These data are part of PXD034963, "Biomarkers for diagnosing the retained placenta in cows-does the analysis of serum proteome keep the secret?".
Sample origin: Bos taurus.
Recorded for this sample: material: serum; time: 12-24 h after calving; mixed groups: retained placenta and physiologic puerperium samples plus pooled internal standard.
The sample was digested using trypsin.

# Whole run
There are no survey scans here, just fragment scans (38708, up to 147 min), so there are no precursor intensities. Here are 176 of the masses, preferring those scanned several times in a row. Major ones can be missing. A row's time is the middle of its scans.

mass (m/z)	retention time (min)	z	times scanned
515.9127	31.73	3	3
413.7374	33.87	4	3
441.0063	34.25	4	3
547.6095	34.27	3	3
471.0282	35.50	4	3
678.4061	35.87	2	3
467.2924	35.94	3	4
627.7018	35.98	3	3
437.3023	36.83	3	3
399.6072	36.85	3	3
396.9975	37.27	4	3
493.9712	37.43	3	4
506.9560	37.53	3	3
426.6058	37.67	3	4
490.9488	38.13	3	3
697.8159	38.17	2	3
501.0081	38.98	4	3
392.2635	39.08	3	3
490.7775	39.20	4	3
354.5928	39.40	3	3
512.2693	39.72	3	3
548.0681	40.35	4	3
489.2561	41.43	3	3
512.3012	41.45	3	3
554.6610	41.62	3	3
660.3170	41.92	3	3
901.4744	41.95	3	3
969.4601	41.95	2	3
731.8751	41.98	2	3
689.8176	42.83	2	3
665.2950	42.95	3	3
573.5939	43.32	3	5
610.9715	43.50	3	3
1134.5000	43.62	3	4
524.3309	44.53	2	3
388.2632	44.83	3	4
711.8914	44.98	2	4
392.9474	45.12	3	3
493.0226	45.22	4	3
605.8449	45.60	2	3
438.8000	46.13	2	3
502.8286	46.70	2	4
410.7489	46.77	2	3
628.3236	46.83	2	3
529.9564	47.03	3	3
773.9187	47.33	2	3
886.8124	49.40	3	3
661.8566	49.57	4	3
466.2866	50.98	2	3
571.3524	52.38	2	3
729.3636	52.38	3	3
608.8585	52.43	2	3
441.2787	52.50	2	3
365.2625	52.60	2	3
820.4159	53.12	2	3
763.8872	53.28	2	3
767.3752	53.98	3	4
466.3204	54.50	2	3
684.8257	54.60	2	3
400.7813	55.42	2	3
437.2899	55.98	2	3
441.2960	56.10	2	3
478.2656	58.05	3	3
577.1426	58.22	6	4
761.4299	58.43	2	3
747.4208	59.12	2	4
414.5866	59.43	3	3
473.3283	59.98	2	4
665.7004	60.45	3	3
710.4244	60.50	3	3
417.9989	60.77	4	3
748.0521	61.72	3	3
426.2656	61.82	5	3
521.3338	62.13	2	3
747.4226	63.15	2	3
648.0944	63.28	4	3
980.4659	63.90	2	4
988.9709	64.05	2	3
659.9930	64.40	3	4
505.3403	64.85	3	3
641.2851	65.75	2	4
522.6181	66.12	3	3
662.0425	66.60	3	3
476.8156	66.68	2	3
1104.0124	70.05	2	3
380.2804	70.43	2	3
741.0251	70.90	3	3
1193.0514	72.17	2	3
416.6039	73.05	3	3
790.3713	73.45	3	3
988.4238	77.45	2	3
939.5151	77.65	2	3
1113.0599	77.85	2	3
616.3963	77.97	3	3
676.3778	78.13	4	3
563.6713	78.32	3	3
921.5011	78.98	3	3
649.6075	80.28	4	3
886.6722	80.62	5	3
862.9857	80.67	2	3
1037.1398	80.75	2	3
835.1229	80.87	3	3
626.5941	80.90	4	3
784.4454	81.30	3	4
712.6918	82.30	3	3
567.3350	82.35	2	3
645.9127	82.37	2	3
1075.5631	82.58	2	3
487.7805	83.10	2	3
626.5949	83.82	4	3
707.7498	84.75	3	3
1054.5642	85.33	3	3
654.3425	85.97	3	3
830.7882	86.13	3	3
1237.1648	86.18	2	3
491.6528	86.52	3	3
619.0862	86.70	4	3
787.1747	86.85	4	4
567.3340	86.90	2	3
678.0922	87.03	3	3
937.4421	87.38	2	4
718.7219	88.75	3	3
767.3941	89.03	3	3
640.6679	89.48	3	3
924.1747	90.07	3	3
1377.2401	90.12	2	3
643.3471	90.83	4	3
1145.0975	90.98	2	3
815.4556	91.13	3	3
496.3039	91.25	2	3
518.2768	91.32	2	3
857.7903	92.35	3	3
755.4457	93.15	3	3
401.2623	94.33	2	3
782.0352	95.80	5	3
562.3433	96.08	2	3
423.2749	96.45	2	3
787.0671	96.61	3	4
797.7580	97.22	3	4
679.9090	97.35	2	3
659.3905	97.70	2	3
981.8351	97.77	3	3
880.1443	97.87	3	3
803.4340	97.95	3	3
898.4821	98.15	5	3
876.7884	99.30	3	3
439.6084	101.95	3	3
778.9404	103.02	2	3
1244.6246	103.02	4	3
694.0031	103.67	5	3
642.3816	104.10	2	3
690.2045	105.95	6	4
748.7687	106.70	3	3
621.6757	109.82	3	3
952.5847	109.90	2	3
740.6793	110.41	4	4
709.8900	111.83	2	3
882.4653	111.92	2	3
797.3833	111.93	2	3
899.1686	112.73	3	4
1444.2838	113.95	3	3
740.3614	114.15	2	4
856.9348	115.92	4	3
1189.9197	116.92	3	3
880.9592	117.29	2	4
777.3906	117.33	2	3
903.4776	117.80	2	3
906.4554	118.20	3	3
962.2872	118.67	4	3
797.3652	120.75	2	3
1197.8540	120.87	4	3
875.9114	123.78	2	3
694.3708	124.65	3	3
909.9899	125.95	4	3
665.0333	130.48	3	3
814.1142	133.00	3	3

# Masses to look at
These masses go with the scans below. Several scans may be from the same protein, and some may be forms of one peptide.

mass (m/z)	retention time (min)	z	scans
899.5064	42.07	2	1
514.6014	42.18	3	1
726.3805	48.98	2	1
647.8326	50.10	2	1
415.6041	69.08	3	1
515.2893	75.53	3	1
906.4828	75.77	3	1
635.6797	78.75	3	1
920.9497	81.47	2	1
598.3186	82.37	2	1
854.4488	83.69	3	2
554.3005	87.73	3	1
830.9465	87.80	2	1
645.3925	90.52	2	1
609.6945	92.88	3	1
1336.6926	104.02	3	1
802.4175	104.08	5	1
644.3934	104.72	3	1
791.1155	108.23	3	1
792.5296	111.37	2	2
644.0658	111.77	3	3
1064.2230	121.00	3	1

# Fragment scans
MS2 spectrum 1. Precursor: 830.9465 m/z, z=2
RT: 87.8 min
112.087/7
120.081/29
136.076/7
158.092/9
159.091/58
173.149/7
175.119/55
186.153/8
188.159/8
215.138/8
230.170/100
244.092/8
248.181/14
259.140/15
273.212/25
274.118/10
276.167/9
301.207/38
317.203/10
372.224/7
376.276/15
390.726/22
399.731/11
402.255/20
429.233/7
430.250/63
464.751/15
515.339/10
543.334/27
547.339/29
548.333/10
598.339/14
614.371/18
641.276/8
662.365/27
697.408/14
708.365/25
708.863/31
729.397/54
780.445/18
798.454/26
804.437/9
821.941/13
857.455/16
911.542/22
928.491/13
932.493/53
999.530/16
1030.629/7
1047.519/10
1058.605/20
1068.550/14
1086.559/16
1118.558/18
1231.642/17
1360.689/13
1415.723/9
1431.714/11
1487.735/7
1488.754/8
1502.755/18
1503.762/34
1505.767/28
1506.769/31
Best hit: [TMT6plex]-AELADQAASWLTR
Match probability: 0.99
Not ruled out: n/a
Protein: Complement C4 (C4, P01030)
Fragment ions: imm. R-NH3 = 112.087, y1-NH3 = 158.092, imm. W = 159.091, y1 = 175.119, internal LT = 215.138, whole tag = 230.170, internal DQ = 244.092, y2-NH3 = 259.140, a1 = 273.212, internal SW = 274.118, y2 = 276.167, b1 = 301.207, y3-NH3 = 372.224, a2 = 402.255, b2 = 430.250, a3 = 515.339, b3 = 543.334, b4 = 614.371, y5 = 662.365, b5 = 729.397, y7 = 804.437, parent-H2O++ = 821.941, b6 = 857.455, b7 = 928.491, y8 = 932.493, b8 = 999.530, y9 = 1047.519, b9-H2O = 1068.550, b9 = 1086.559, y10 = 1118.558, y11 = 1231.642, y12 = 1360.689

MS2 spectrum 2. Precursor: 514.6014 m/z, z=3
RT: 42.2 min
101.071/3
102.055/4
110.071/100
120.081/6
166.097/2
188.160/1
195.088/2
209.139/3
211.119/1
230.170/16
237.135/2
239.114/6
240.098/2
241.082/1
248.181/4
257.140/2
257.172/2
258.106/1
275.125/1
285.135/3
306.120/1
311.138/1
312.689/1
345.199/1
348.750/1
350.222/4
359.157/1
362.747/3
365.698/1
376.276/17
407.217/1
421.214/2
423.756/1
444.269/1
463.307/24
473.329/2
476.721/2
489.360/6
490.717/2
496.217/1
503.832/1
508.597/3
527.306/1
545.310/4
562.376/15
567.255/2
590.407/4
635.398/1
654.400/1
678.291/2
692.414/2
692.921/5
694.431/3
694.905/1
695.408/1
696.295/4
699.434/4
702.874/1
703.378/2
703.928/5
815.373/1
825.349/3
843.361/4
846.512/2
Best hit: HTEQAEFHVSK[TMT6plex]
Match probability: 0.99
Not ruled out: n/a
Protein: Serpin A3-5 (SERPINA3-5, A2I7N1)
Fragment ions: imm. Q = 101.071, imm. E = 102.055, imm. H = 110.071, imm. F = 120.081, internal HV-CO = 209.139, a2 = 211.119, whole tag = 230.170, internal HV = 237.135, b2 = 239.114, b4-NH3++ = 240.098, internal FH-CO = 257.140, b5-H2O++ = 275.125, internal FH = 285.135, y4++ = 350.222, internal TEQ = 359.157, y1 = 376.276, y5++ = 423.756, y2 = 463.307, b8++ = 490.717, b4 = 496.217, parent-H2O+++ = 508.597, y3 = 562.376, b5 = 567.255, b6-H2O = 678.291, b6 = 696.295, y4 = 699.434, y10++ = 702.874, y10++ isotope = 703.378, a7 = 815.373, b7-H2O = 825.349, b7 = 843.361, y5 = 846.512

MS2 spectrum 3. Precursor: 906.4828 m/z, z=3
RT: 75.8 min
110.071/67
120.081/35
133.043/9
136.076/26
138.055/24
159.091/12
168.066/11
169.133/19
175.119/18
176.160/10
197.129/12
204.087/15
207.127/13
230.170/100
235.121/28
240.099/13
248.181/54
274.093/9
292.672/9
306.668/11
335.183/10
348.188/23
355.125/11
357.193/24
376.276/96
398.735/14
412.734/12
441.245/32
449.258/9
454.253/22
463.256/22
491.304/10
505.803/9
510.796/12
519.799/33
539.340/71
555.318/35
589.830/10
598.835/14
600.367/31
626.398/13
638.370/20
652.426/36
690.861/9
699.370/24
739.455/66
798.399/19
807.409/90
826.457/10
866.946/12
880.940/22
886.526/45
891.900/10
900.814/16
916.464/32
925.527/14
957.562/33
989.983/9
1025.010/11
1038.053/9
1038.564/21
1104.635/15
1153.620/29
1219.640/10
Best hit: [TMT6plex]-RVDSHTLASSNTDFAFSLYK[TMT6plex]
Match probability: 0.99
Not ruled out: n/a
Protein: Serpin A3-5 (SERPINA3-5, A2I7N1)
Fragment ions: imm. H = 110.071, imm. F = 120.081, imm. Y = 136.076, whole tag = 230.170, y1 = 376.276, b5++ = 412.734, b6-H2O++ = 454.253, b6++ = 463.256, b7-H2O++ = 510.796, b7++ = 519.799, y2 = 539.340, b8++ = 555.318, b9-H2O++ = 589.830, b9++ = 598.835, b3 = 600.367, y3 = 652.426, b11-NH3++ = 690.861, b11++ = 699.370, y4 = 739.455, b13-H2O++ = 798.399, b13++ = 807.409, b14++ = 880.940, y5 = 886.526, parent-NH3+++ = 900.814, b15++ = 916.464, y6 = 957.562, b17-NH3++ = 1025.010, y7 = 1104.635

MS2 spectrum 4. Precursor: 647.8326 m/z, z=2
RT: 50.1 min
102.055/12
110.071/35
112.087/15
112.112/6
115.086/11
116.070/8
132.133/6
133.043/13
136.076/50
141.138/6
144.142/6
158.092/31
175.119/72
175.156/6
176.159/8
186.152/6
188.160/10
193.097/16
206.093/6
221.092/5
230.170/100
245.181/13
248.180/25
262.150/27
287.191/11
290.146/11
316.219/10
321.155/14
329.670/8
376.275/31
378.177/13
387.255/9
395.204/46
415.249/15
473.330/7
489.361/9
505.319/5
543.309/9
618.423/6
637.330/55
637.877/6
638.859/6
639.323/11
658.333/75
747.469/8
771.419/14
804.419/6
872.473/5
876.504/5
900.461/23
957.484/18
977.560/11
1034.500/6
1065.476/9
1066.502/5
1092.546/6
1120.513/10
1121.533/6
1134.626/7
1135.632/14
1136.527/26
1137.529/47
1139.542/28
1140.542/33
Best hit: [TMT6plex]-GQQDLEGYR
Match probability: 0.99
Not ruled out: n/a
Protein: Complement C4 (C4, P01030)
Fragment ions: imm. E = 102.055, imm. R-NH3 = 112.087, imm. Y = 136.076, y1-NH3 = 158.092, y1 = 175.119, internal GY-CO = 193.097, internal GY = 221.092, whole tag = 230.170, b1 = 287.191, y2-NH3 = 321.155, y3-NH3 = 378.177, a2 = 387.255, y3 = 395.204, b2 = 415.249, b3 = 543.309, y5 = 637.330, parent-NH3++ = 639.323, b4 = 658.333, b5 = 771.419, b6 = 900.461, b7 = 957.484

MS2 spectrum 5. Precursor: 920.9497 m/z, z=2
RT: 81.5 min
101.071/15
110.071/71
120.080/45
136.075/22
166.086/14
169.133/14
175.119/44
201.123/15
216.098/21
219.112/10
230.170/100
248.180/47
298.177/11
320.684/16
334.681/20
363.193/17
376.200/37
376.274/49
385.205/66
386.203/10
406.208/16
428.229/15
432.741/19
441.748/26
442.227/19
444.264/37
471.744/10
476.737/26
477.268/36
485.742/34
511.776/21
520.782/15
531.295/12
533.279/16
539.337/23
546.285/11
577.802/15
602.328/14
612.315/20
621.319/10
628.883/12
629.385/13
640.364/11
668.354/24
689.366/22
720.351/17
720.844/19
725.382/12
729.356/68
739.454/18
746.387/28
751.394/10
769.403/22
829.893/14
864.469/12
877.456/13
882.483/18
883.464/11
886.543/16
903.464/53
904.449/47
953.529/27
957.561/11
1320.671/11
Best hit: [TMT6plex]-VDSHTLASSNTDFAF
Match probability: 0.99
Not ruled out: n/a
Protein: Serpin A3-5 (SERPINA3-5, A2I7N1)
Fragment ions: imm. H = 110.071, imm. F = 120.080, y1 = 166.086, y2-H2O = 219.112, whole tag = 230.170, b2 = 444.264, b7++ = 477.268, b8-H2O++ = 511.776, b8++ = 520.782, b3 = 531.295, b10-H2O++ = 612.315, b10++ = 621.319, a4 = 640.364, b4 = 668.354, b12-H2O++ = 720.351, b12-NH3++ = 720.844, b12++ = 729.356, b5-H2O = 751.394, b5 = 769.403, b14-NH3++ = 829.893, b6-H2O = 864.469, b6 = 882.483, b7 = 953.529

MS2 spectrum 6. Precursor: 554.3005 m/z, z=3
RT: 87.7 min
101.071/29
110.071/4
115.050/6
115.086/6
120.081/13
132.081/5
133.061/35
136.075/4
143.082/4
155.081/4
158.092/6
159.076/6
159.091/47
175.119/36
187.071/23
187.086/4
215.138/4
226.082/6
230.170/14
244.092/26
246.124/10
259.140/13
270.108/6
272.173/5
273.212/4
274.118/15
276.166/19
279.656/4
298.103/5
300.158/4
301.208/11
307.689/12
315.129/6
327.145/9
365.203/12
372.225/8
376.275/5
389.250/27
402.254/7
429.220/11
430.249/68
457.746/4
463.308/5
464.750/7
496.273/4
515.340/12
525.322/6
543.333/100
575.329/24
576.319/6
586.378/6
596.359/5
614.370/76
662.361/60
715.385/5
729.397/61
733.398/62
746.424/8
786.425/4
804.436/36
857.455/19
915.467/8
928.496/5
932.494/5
The same neutral mass as scan 1, in a different charge state and at about the same time. Recurring here: that scan's b5, b6, b7, y1, y2, y5, y7 and y8.
Best hit: [TMT6plex]-AELADQAASWLTR
Match probability: 0.99
Not ruled out: n/a
Protein: Complement C4 (C4, P01030)
Fragment ions: imm. Q = 101.071, internal AA-CO = 115.086, internal AA = 143.082, y1-NH3 = 158.092, internal AS = 159.076, imm. W = 159.091, y1 = 175.119, internal AD = 187.071, internal LT = 215.138, whole tag = 230.170, internal DQ = 244.092, internal SW-CO = 246.124, y2-NH3 = 259.140, a1 = 273.212, internal SW = 274.118, y2 = 276.166, y4-NH3++ = 279.656, internal LAD = 300.158, b1 = 301.208, internal ADQ = 315.129, y3-NH3 = 372.225, y3 = 389.250, a2 = 402.254, b2 = 430.249, y8-H2O++ = 457.746, a3 = 515.340, b3-H2O = 525.322, b3 = 543.333, y4 = 575.329, a4 = 586.378, b4-H2O = 596.359, b4 = 614.370, y5 = 662.361, y6-H2O = 715.385, b5 = 729.397, y6 = 733.398, y7-H2O = 786.425, y7 = 804.436, b6 = 857.455, y8-NH3 = 915.467, b7 = 928.496, y8 = 932.494

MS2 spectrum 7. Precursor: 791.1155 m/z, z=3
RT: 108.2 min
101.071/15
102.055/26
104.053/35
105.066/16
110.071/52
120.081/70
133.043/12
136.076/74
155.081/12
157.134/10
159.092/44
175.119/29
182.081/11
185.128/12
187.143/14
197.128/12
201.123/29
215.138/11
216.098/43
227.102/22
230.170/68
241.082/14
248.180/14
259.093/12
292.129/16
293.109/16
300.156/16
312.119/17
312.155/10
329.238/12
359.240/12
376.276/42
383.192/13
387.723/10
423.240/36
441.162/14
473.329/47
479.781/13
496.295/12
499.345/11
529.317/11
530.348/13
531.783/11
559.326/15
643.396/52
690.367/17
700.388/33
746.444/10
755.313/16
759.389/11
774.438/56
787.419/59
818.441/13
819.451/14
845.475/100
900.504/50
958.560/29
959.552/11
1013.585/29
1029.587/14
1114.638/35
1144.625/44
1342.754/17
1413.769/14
Best hit: [TMT6plex]-VGLSGMAIADITLLSGFHALR
Match probability: 0.99
Not ruled out: n/a
Protein: Complement C4 (C4, P01030)
Fragment ions: imm. M = 104.053, imm. H = 110.071, imm. F = 120.081, internal AI-CO = 157.134, y1 = 175.119, internal AI = 185.128, internal IT-CO = 187.143, internal IT-H2O = 197.128, internal LS = 201.123, internal IT = 215.138, whole tag = 230.170, internal SGF = 292.129, internal IAD = 300.156, b1 = 329.238, y3 = 359.240, y4 = 496.295, b3 = 499.345, b5 = 643.396, y6 = 700.388, a6 = 746.444, b6 = 774.438, y7 = 787.419, b7 = 845.475, y8 = 900.504, b8 = 958.560, y9 = 1013.585, b9 = 1029.587, y10 = 1114.638, b10 = 1144.625, y12 = 1342.754, y13 = 1413.769

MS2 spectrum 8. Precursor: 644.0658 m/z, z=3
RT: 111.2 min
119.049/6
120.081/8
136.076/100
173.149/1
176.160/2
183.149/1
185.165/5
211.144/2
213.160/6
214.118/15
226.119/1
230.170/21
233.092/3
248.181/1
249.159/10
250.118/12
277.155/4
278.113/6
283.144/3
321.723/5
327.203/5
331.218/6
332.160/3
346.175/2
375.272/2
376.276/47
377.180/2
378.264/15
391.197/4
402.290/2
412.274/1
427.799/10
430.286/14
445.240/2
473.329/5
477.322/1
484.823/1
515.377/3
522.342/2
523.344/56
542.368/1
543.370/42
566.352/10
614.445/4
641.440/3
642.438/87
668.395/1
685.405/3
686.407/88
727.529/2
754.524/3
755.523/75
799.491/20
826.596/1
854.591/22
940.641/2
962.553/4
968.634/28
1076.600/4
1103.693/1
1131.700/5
Best hit: [TMT6plex]-TVLVLVNYIYFK[TMT6plex]
Match probability: 0.99
Not ruled out: n/a
Protein: Serpin A3-5 (SERPINA3-5, A2I7N1)
Fragment ions: imm. F = 120.081, imm. Y = 136.076, internal VL-CO = 185.165, internal VL = 213.160, internal VN = 214.118, whole tag = 230.170, internal YI-CO = 249.159, internal NY-CO = 250.118, internal YI = 277.155, internal NY = 278.113, internal LVN = 327.203, b1 = 331.218, y1 = 376.276, internal VNY = 377.180, internal NYI = 391.197, a2 = 402.290, b2-H2O = 412.274, b2 = 430.286, a3 = 515.377, y2 = 523.344, b3 = 543.370, a4 = 614.445, b4 = 642.438, y3-H2O = 668.395, y3 = 686.407, a5 = 727.529, b5 = 755.523, y4 = 799.491, a6 = 826.596, b6 = 854.591, a7 = 940.641, y5 = 962.553, b7 = 968.634, y6 = 1076.600, b8 = 1131.700

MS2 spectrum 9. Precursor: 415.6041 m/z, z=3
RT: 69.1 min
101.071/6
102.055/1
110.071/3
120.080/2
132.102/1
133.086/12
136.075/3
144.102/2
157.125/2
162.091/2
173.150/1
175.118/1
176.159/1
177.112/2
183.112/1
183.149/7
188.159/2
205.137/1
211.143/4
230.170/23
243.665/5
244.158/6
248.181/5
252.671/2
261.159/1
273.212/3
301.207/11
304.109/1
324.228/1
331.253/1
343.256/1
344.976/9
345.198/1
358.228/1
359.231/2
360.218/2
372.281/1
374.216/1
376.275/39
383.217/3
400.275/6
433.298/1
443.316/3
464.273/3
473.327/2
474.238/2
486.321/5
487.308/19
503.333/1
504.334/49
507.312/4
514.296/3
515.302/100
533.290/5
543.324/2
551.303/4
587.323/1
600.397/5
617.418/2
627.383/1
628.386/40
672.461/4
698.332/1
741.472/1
Best hit: [TMT6plex]-AVDLIQK[TMT6plex]
Match probability: 0.99
Not ruled out: n/a
Protein: Complement C4 (C4, P01030) (or a close relative)
Fragment ions: imm. Q = 101.071, whole tag = 230.170, y2-NH3++ = 244.158, y2++ = 252.671, a1 = 273.212, b1 = 301.207, a2 = 372.281, y1 = 376.275, b2 = 400.275, y2-H2O = 486.321, a3 = 487.308, y2 = 504.334, b3 = 515.302, y3-NH3 = 600.397, y3 = 617.418, b4 = 628.386, b5 = 741.472

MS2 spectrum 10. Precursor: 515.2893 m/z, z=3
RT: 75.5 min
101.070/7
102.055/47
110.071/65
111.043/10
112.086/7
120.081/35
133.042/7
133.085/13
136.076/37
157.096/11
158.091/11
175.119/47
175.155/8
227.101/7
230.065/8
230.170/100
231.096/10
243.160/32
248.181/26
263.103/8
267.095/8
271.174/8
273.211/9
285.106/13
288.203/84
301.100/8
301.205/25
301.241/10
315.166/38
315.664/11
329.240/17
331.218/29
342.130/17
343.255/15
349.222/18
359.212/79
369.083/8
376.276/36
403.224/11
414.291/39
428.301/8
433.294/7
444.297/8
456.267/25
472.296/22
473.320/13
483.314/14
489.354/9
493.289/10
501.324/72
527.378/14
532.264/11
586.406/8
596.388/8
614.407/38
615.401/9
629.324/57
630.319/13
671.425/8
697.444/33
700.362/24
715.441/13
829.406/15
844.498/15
Best hit: [TMT6plex]-ALSLTEAPEDLR
Match probability: 0.99
Not ruled out: n/a
Protein: Complement C4 (C4, P01030)
Fragment ions: imm. E = 102.055, imm. R-NH3 = 112.086, y1-NH3 = 158.091, y1 = 175.119, internal PE = 227.101, whole tag = 230.170, internal TE = 231.096, y2-NH3 = 271.174, a1 = 273.211, y2 = 288.203, b1 = 301.205, y5++ = 315.166, internal PED = 342.130, b2 = 414.291, b3-H2O = 483.314, b3 = 501.324, b4 = 614.407, y5 = 629.324, b5-H2O = 697.444, y6 = 700.362, y7 = 829.406, b6 = 844.498

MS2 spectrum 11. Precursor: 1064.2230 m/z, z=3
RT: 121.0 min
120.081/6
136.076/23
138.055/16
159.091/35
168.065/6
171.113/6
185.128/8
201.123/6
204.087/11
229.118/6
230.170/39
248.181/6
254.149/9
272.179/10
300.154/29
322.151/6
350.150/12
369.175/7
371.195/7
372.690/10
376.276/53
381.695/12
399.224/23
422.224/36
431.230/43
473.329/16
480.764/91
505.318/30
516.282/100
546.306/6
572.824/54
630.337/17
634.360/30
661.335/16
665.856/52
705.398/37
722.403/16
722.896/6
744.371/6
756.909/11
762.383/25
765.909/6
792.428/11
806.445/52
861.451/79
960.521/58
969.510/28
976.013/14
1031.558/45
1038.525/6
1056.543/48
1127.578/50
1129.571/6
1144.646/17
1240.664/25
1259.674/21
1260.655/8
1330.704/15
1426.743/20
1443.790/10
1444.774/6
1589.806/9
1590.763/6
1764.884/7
Best hit: [TMT6plex]-STQDTVVALDALSAYWIASYTAEEK[TMT6plex]
Match probability: 0.99
Not ruled out: n/a
Protein: Complement C4 (C4, P01030)
Fragment ions: imm. Y = 136.076, imm. W = 159.091, internal VA = 171.113, internal AL = 185.128, internal TV = 201.123, internal LD = 229.118, whole tag = 230.170, internal ALD = 300.154, internal YW = 350.150, internal ALDA = 371.195, y1 = 376.276, internal VALD = 399.224, y2 = 505.318, b3 = 546.306, y3 = 634.360, b4 = 661.335, y4 = 705.398, b5-H2O = 744.371, b5 = 762.383, y5 = 806.445, b6 = 861.451, b7 = 960.521, y6 = 969.510, b8 = 1031.558, y7-H2O = 1038.525, y7 = 1056.543, y8 = 1127.578, b9 = 1144.646, y9 = 1240.664, b10 = 1259.674, b11 = 1330.704, y10 = 1426.743, b12 = 1443.790, y11 = 1589.806

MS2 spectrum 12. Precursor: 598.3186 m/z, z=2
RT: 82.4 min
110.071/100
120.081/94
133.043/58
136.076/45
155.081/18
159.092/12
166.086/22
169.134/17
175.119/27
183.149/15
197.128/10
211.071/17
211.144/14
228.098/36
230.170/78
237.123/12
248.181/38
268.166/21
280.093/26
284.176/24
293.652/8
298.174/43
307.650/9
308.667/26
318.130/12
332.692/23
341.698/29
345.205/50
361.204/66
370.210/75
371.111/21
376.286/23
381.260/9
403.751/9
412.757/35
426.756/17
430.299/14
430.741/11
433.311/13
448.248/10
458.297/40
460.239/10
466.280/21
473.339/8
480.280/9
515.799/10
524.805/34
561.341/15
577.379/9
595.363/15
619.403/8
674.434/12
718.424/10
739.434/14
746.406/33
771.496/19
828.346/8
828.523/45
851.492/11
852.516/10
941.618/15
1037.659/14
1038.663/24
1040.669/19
Best hit: unknown

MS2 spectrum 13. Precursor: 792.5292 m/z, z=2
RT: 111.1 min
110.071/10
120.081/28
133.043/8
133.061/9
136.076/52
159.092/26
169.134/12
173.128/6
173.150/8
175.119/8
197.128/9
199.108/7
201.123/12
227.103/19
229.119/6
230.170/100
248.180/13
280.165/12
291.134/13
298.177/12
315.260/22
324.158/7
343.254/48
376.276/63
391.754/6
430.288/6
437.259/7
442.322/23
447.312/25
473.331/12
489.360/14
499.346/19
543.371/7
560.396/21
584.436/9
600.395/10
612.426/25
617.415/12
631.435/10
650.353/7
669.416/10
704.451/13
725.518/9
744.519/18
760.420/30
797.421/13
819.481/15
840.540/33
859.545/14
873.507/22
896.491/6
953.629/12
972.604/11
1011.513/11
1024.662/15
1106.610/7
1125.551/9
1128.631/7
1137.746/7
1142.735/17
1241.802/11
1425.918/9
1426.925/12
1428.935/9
Best hit: [TMT6plex]-LVGLLDLALAK[TMT6plex]
Match probability: 0.99
Not ruled out: n/a
Protein: Alpha-amylase (AMY2A, Q3MHH8)
Fragment ions: whole tag = 230.170, a1 = 315.260, b1 = 343.254, y1 = 376.276, y2-NH3 = 430.288, b2 = 442.322, y2 = 447.312, b3 = 499.346, y3 = 560.396, a4 = 584.436, b4 = 612.426, y4 = 631.435, b5 = 725.518, y5 = 744.519, b6 = 840.540, y6 = 859.545, b7 = 953.629, b8 = 1024.662, b9 = 1137.746, y9 = 1142.735, y10 = 1241.802

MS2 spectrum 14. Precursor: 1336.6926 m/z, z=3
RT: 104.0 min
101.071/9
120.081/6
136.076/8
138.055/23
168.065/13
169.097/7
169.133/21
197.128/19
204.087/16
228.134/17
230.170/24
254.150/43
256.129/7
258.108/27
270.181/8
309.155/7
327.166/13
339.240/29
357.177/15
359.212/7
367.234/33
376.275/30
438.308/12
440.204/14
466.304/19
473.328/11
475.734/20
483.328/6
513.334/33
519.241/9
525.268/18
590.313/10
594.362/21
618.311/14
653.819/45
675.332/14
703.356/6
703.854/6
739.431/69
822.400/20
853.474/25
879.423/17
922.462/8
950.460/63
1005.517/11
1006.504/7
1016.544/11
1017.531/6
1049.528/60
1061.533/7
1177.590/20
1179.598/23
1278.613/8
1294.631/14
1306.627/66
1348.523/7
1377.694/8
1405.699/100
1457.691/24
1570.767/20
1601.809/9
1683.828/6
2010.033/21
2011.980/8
Best hit: [TMT6plex]-EC[Carbamidomethyl]VGFGAVQEVPVGLVQPASAILYDYYNPEHK[TMT6plex]
Match probability: 0.99
Not ruled out: n/a
Protein: Complement C4 (C4, P01030)
Fragment ions: imm. Q = 101.071, imm. F = 120.081, imm. Y = 136.076, internal PA = 169.097, internal VP-CO = 169.133, internal VP = 197.128, internal VQ = 228.134, whole tag = 230.170, internal PVG = 254.150, internal PAS = 256.129, internal QE = 258.108, internal VGL = 270.181, internal PASA = 327.166, internal VQE = 357.177, b1 = 359.212, internal PVGL = 367.234, y1 = 376.275, internal PVGLV = 466.304, y2 = 513.334, b2 = 519.241, internal PVGLVQ = 594.362, b3 = 618.311, b4 = 675.332, y4 = 739.431, b5 = 822.400, y5 = 853.474, b6 = 879.423, a7 = 922.462, b7 = 950.460, y15++ = 1005.517, y6 = 1016.544, b8 = 1049.528, b9 = 1177.590, y7 = 1179.598, y8 = 1294.631, b10 = 1306.627, a11 = 1377.694, b11 = 1405.699, y9 = 1457.691, y10 = 1570.767, b13 = 1601.809, y15 = 2010.033

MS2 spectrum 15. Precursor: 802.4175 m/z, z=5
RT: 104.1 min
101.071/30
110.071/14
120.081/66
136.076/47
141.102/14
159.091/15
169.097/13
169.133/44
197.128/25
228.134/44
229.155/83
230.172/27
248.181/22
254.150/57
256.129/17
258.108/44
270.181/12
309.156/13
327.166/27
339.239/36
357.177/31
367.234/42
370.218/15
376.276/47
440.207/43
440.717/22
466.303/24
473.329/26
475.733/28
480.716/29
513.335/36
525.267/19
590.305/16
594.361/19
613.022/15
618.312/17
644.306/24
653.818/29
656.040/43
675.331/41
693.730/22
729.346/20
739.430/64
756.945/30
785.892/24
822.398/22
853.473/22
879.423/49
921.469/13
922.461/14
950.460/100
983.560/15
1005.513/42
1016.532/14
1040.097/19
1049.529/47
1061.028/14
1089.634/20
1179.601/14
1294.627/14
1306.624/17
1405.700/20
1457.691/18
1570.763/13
Same neutral mass as scan 14, in a different charge state and at about the same time. Shared peaks include scan 14's y4, y5, y6, y7, y8, y9, y10 and y15++.
Best hit: [TMT6plex]-EC[Carbamidomethyl]VGFGAVQEVPVGLVQPASAILYDYYNPEHK[TMT6plex]
Match probability: 0.99
Not ruled out: n/a
Protein: Complement C4 (C4, P01030)
Fragment ions: imm. Q = 101.071, imm. H = 110.071, imm. F = 120.081, imm. Y = 136.076, internal PA-CO = 141.102, internal PA = 169.097, internal VP-CO = 169.133, internal VP = 197.128, internal VQ = 228.134, whole tag = 230.172, internal PVG = 254.150, internal PAS = 256.129, internal QE = 258.108, internal VGL = 270.181, internal PASA = 327.166, internal VQE = 357.177, internal PVGL = 367.234, y4++ = 370.218, y1 = 376.276, internal PVGLV = 466.303, y2 = 513.335, y7++ = 590.305, internal PVGLVQ = 594.361, b3 = 618.312, b4 = 675.331, y9++ = 729.346, y4 = 739.430, y10++ = 785.892, b5 = 822.398, y5 = 853.473, b6 = 879.423, y13++ = 921.469, a7 = 922.461, b7 = 950.460, y15++ = 1005.513, y6 = 1016.532, b8 = 1049.529, y16-NH3++ = 1061.028, y7 = 1179.601, y8 = 1294.627, b10 = 1306.624, b11 = 1405.700, y9 = 1457.691, y10 = 1570.763

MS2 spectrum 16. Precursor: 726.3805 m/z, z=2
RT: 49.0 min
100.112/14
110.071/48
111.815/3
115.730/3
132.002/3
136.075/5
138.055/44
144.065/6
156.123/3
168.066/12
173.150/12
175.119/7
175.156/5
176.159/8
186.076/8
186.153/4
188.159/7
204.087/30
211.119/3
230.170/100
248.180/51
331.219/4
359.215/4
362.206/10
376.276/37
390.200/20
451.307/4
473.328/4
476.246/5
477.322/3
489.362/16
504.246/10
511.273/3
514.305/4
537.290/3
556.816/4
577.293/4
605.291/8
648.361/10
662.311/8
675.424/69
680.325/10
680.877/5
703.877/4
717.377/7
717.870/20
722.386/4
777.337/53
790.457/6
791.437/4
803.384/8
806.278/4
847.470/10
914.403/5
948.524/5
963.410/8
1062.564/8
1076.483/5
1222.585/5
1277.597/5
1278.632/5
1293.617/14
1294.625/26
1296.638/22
Best hit: [TMT6plex]-C[Carbamidomethyl]NTGN[Deamidated]GEIK[TMT6plex]
Match probability: 0.99
Not ruled out: n/a
Protein: Alpha-amylase (AMY2A, Q3MHH8)
Fragment ions: whole tag = 230.170, a1 = 362.206, y1 = 376.276, b1 = 390.200, a2 = 476.246, y2 = 489.362, b2 = 504.246, a3 = 577.293, b3 = 605.291, b4 = 662.311, y4 = 675.424, parent-H2O++ = 717.377, parent-NH3++ = 717.870, b5 = 777.337, y5 = 790.457, y6 = 847.470, y7 = 948.524, b7 = 963.410, y8 = 1062.564, b8 = 1076.483

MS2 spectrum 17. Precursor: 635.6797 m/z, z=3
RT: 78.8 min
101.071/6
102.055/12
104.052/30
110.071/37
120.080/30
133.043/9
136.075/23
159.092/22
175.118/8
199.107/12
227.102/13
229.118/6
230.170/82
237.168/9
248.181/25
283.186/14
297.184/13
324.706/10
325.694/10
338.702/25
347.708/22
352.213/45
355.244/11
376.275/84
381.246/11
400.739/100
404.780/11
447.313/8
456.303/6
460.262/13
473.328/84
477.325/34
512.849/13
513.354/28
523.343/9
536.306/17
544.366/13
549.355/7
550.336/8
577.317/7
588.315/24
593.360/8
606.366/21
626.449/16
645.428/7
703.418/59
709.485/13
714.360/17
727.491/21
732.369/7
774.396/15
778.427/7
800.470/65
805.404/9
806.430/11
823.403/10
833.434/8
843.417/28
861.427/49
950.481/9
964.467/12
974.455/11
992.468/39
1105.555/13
Best hit: [TMT6plex]-TEQWSMLPPETK[TMT6plex]
Match probability: 0.99
Not ruled out: n/a
Protein: Complement C4 (C4, P01030)
Fragment ions: imm. Q = 101.071, imm. E = 102.055, imm. M = 104.052, imm. W = 159.092, internal PE-CO = 199.107, internal PE = 227.102, whole tag = 230.170, y4++ = 352.213, y1 = 376.275, y5++ = 400.739, b2 = 460.262, y2 = 477.325, b3 = 588.315, y3 = 606.366, y4 = 703.418, b4 = 774.396, y5 = 800.470, a5 = 833.434, b5-H2O = 843.417, b5 = 861.427, b6-H2O = 974.455, b6 = 992.468, b7 = 1105.555

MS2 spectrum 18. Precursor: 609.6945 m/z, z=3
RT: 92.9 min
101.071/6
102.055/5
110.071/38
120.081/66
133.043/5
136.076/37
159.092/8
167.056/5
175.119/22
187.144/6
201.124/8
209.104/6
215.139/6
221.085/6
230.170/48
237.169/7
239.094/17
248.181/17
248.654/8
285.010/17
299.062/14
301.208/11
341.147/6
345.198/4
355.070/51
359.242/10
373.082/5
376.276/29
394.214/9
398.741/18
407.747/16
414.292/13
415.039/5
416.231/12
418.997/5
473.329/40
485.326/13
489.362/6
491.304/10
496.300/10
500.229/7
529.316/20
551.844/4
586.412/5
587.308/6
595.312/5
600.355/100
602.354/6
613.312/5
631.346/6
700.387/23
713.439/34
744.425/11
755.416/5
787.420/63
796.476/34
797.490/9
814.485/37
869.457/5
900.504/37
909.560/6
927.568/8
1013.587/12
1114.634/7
Against scan 7, this peptide measures about 544.26 Da lighter. Shared peaks include that scan's y1, y3, y4, y6, y7, y8, y9 and y10. Shifted by that mass: that scan's b7 to 301.208 (b1 here), b8 to 414.292 (b2 here), b9 to 485.326 (b3 here), b10 to 600.355 (b4 here).
Best hit: [TMT6plex]-AIADITLLSGFHALR
Match probability: 0.99
Not ruled out: n/a
Protein: Complement C4 (C4, P01030)
Fragment ions: imm. H = 110.071, imm. F = 120.081, y1 = 175.119, internal IT-CO = 187.144, internal LS = 201.124, internal HA = 209.104, internal IT = 215.139, whole tag = 230.170, y4++ = 248.654, b1 = 301.208, y3 = 359.242, y7++ = 394.214, b2 = 414.292, b3 = 485.326, y4 = 496.300, b4 = 600.355, y6 = 700.387, b5 = 713.439, y7 = 787.420, b6-H2O = 796.476, b6 = 814.485, y8 = 900.504, b7-H2O = 909.560, b7 = 927.568, y9 = 1013.587, y10 = 1114.634

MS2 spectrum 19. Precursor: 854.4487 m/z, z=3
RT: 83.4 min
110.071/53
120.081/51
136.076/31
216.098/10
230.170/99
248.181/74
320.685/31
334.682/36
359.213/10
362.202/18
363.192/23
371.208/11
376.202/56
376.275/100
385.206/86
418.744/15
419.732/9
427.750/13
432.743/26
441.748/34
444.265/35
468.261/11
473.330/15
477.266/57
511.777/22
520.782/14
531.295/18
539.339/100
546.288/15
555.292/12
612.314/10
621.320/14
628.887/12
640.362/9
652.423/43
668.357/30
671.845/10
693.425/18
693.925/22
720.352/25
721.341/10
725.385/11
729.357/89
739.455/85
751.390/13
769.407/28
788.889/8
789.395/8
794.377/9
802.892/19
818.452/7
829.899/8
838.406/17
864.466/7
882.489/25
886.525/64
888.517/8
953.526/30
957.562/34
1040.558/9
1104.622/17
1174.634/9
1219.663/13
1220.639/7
Compared with scan 3, this peptide measures about 156.10 Da lighter. The peaks in common include that scan's y1, y2, y3, y4, y5, y6 and y7. Shifted by that mass, divided by the ion's charge: that scan's b3 to 444.265 (b2 here), b5++ to 334.682 (b4++ here), b6++ to 385.206 (b5++ here), b7++ to 441.748 (b6++ here), b8++ to 477.266 (b7++ here).
Best hit: [TMT6plex]-VDSHTLASSNTDFAFSLYK[TMT6plex]
Match probability: 0.99
Not ruled out: n/a
Protein: Serpin A3-5 (SERPINA3-5, A2I7N1)
Fragment ions: imm. H = 110.071, imm. F = 120.081, imm. Y = 136.076, internal NT = 216.098, whole tag = 230.170, b4++ = 334.682, b5-H2O++ = 376.202, y1 = 376.275, b5++ = 385.206, b6-H2O++ = 432.743, b6++ = 441.748, b2 = 444.265, b7-H2O++ = 468.261, b7++ = 477.266, b8-H2O++ = 511.777, b8++ = 520.782, b3 = 531.295, y2 = 539.339, b9-H2O++ = 555.292, b10-H2O++ = 612.314, b10++ = 621.320, a4 = 640.362, y3 = 652.423, b4 = 668.357, b11++ = 671.845, b12-H2O++ = 720.352, b12++ = 729.357, y4 = 739.455, b5-H2O = 751.390, b5 = 769.407, b13-NH3++ = 794.377, b13++ = 802.892, b14-NH3++ = 829.899, b14++ = 838.406, b6 = 882.489, y5 = 886.525, b7 = 953.526, y6 = 957.562, b8 = 1040.558, y7 = 1104.622, y8 = 1219.663

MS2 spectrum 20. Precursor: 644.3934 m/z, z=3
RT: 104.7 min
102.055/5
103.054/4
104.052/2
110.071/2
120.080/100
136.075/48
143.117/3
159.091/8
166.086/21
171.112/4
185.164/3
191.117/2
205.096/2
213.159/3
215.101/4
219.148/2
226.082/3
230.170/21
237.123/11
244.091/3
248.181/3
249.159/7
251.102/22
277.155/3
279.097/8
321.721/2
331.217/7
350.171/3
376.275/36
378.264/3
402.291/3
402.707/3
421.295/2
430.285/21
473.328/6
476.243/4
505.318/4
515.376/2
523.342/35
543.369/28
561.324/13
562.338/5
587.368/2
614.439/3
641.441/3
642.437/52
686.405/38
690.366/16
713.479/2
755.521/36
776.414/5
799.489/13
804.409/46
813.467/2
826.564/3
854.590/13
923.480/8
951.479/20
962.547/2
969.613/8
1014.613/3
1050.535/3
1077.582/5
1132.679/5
Relative to scan 8, the neutral mass is about 0.98 Da heavier. The peaks in common include that scan's b4, b5, b6, y1, y2, y3, y4 and y5. Shifted by that mass: scan 8's b7 to 969.613, b8 to 1132.679, y6 to 1077.582.
Best hit: [TMT6plex]-TVLVLVN[Deamidated]YIYFK[TMT6plex]
Match probability: 0.99
Not ruled out: n/a
Protein: Serpin A3-5 (SERPINA3-5, A2I7N1)
Fragment ions: imm. F = 120.080, imm. Y = 136.075, internal VL-CO = 185.164, internal VL = 213.159, internal VN[Deamidated] = 215.101, whole tag = 230.170, internal YI-CO = 249.159, internal N[Deamidated]Y-CO = 251.102, internal YI = 277.155, internal N[Deamidated]Y = 279.097, b1 = 331.217, y1 = 376.275, a2 = 402.291, b2 = 430.285, a3 = 515.376, y2 = 523.342, b3 = 543.369, a4 = 614.439, b4 = 642.437, y3 = 686.405, b5 = 755.521, y4 = 799.489, b6 = 854.590, y5 = 962.547, b7 = 969.613, y6 = 1077.582, b8 = 1132.679

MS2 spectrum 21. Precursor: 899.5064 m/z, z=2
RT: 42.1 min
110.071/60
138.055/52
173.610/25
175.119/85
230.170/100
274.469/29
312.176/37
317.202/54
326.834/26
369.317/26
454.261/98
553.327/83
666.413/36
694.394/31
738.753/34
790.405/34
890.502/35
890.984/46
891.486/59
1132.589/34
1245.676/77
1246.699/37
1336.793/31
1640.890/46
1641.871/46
Best hit: [TMT6plex]-SHVLQLTNHQVHR
Match probability: 0.99
Not ruled out: n/a
Protein: Complement C4 (C4, P01030)
Fragment ions: imm. H = 110.071, y1 = 175.119, whole tag = 230.170, y2 = 312.176, b1 = 317.202, b2 = 454.261, b3 = 553.327, b4 = 666.413, b10++ = 694.394, y6 = 790.405, parent-H2O++ = 890.502, parent-NH3++ = 890.984, parent-NH3++ isotope = 891.486, y9 = 1132.589, y10 = 1245.676

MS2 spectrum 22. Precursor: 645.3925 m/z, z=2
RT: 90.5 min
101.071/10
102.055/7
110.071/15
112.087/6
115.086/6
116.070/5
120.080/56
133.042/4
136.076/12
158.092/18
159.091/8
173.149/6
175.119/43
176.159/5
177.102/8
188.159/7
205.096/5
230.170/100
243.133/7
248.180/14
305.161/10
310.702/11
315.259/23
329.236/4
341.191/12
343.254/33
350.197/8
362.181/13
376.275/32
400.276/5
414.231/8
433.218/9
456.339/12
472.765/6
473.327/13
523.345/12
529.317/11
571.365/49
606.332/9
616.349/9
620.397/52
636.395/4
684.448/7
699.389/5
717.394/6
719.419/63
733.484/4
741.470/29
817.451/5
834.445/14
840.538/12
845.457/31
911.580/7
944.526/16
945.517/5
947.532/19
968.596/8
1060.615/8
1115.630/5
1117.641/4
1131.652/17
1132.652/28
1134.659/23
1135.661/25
Best hit: [TMT6plex]-LIDIGVAGFR
Match probability: 0.99
Not ruled out: n/a
Protein: Alpha-amylase (AMY2A, Q3MHH8)
Fragment ions: imm. R-NH3 = 112.087, imm. F = 120.080, y1-NH3 = 158.092, y1 = 175.119, internal GF-CO = 177.102, internal GF = 205.096, whole tag = 230.170, y2-NH3 = 305.161, a1 = 315.259, b1 = 343.254, y3-NH3 = 362.181, y4-NH3 = 433.218, b2 = 456.339, b3 = 571.365, y6 = 606.332, b4 = 684.448, y7 = 719.419, b5 = 741.470, y8 = 834.445, b6 = 840.538, b7 = 911.580, y9 = 947.532, b8 = 968.596

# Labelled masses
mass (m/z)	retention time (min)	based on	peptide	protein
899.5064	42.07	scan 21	[TMT6plex]-SHVLQLTNHQVHR	C4
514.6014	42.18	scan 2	HTEQAEFHVSK[TMT6plex]	SERPINA3-5
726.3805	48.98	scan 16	[TMT6plex]-C[Carbamidomethyl]NTGN[Deamidated]GEIK[TMT6plex]	AMY2A
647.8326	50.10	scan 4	[TMT6plex]-GQQDLEGYR	C4
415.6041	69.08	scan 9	[TMT6plex]-AVDLIQK[TMT6plex]	C4 (or a close relative)
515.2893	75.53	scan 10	[TMT6plex]-ALSLTEAPEDLR	C4
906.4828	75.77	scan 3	[TMT6plex]-RVDSHTLASSNTDFAFSLYK[TMT6plex]	SERPINA3-5
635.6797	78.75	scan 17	[TMT6plex]-TEQWSMLPPETK[TMT6plex]	C4
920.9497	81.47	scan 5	[TMT6plex]-VDSHTLASSNTDFAF	SERPINA3-5
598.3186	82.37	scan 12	no label	-
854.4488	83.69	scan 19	[TMT6plex]-VDSHTLASSNTDFAFSLYK[TMT6plex]	SERPINA3-5
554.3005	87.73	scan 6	[TMT6plex]-AELADQAASWLTR	C4
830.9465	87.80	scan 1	[TMT6plex]-AELADQAASWLTR	C4
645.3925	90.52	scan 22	[TMT6plex]-LIDIGVAGFR	AMY2A
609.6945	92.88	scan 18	[TMT6plex]-AIADITLLSGFHALR	C4
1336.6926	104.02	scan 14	[TMT6plex]-EC[Carbamidomethyl]VGFGAVQEVPVGLVQPASAILYDYYNPEHK[TMT6plex]	C4
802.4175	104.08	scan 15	[TMT6plex]-EC[Carbamidomethyl]VGFGAVQEVPVGLVQPASAILYDYYNPEHK[TMT6plex]	C4
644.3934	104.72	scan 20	[TMT6plex]-TVLVLVN[Deamidated]YIYFK[TMT6plex]	SERPINA3-5
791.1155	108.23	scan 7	[TMT6plex]-VGLSGMAIADITLLSGFHALR	C4
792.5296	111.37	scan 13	[TMT6plex]-LVGLLDLALAK[TMT6plex]	AMY2A
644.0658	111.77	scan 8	[TMT6plex]-TVLVLVNYIYFK[TMT6plex]	SERPINA3-5
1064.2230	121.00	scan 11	[TMT6plex]-STQDTVVALDALSAYWIASYTAEEK[TMT6plex]	C4

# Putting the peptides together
- Scans 1, 4, 6, 7, 9, 10, 11, 14, 15, 17, 18 and 21: 10 peptides of Complement C4 (C4, P01030). These scans cover residues 1029-1040, 1043-1049, 1196-1207, 1276-1288, 1298-1322, 1338-1350, 1475-1495, 1531-1562 and 1602-1610 of its 1741 residues. 1 of the peptides could also come from a close relative.
- Scans 2, 3, 5, 8, 19 and 20: 5 peptides of Serpin A3-5 (SERPINA3-5, A2I7N1). These scans cover residues 37-56, 197-208 and 219-229 of its 411 residues.
- Scans 13, 16 and 22: 3 peptides of Alpha-amylase (AMY2A, Q3MHH8). These scans cover residues 156-164, 177-187 and 201-210 of its 511 residues.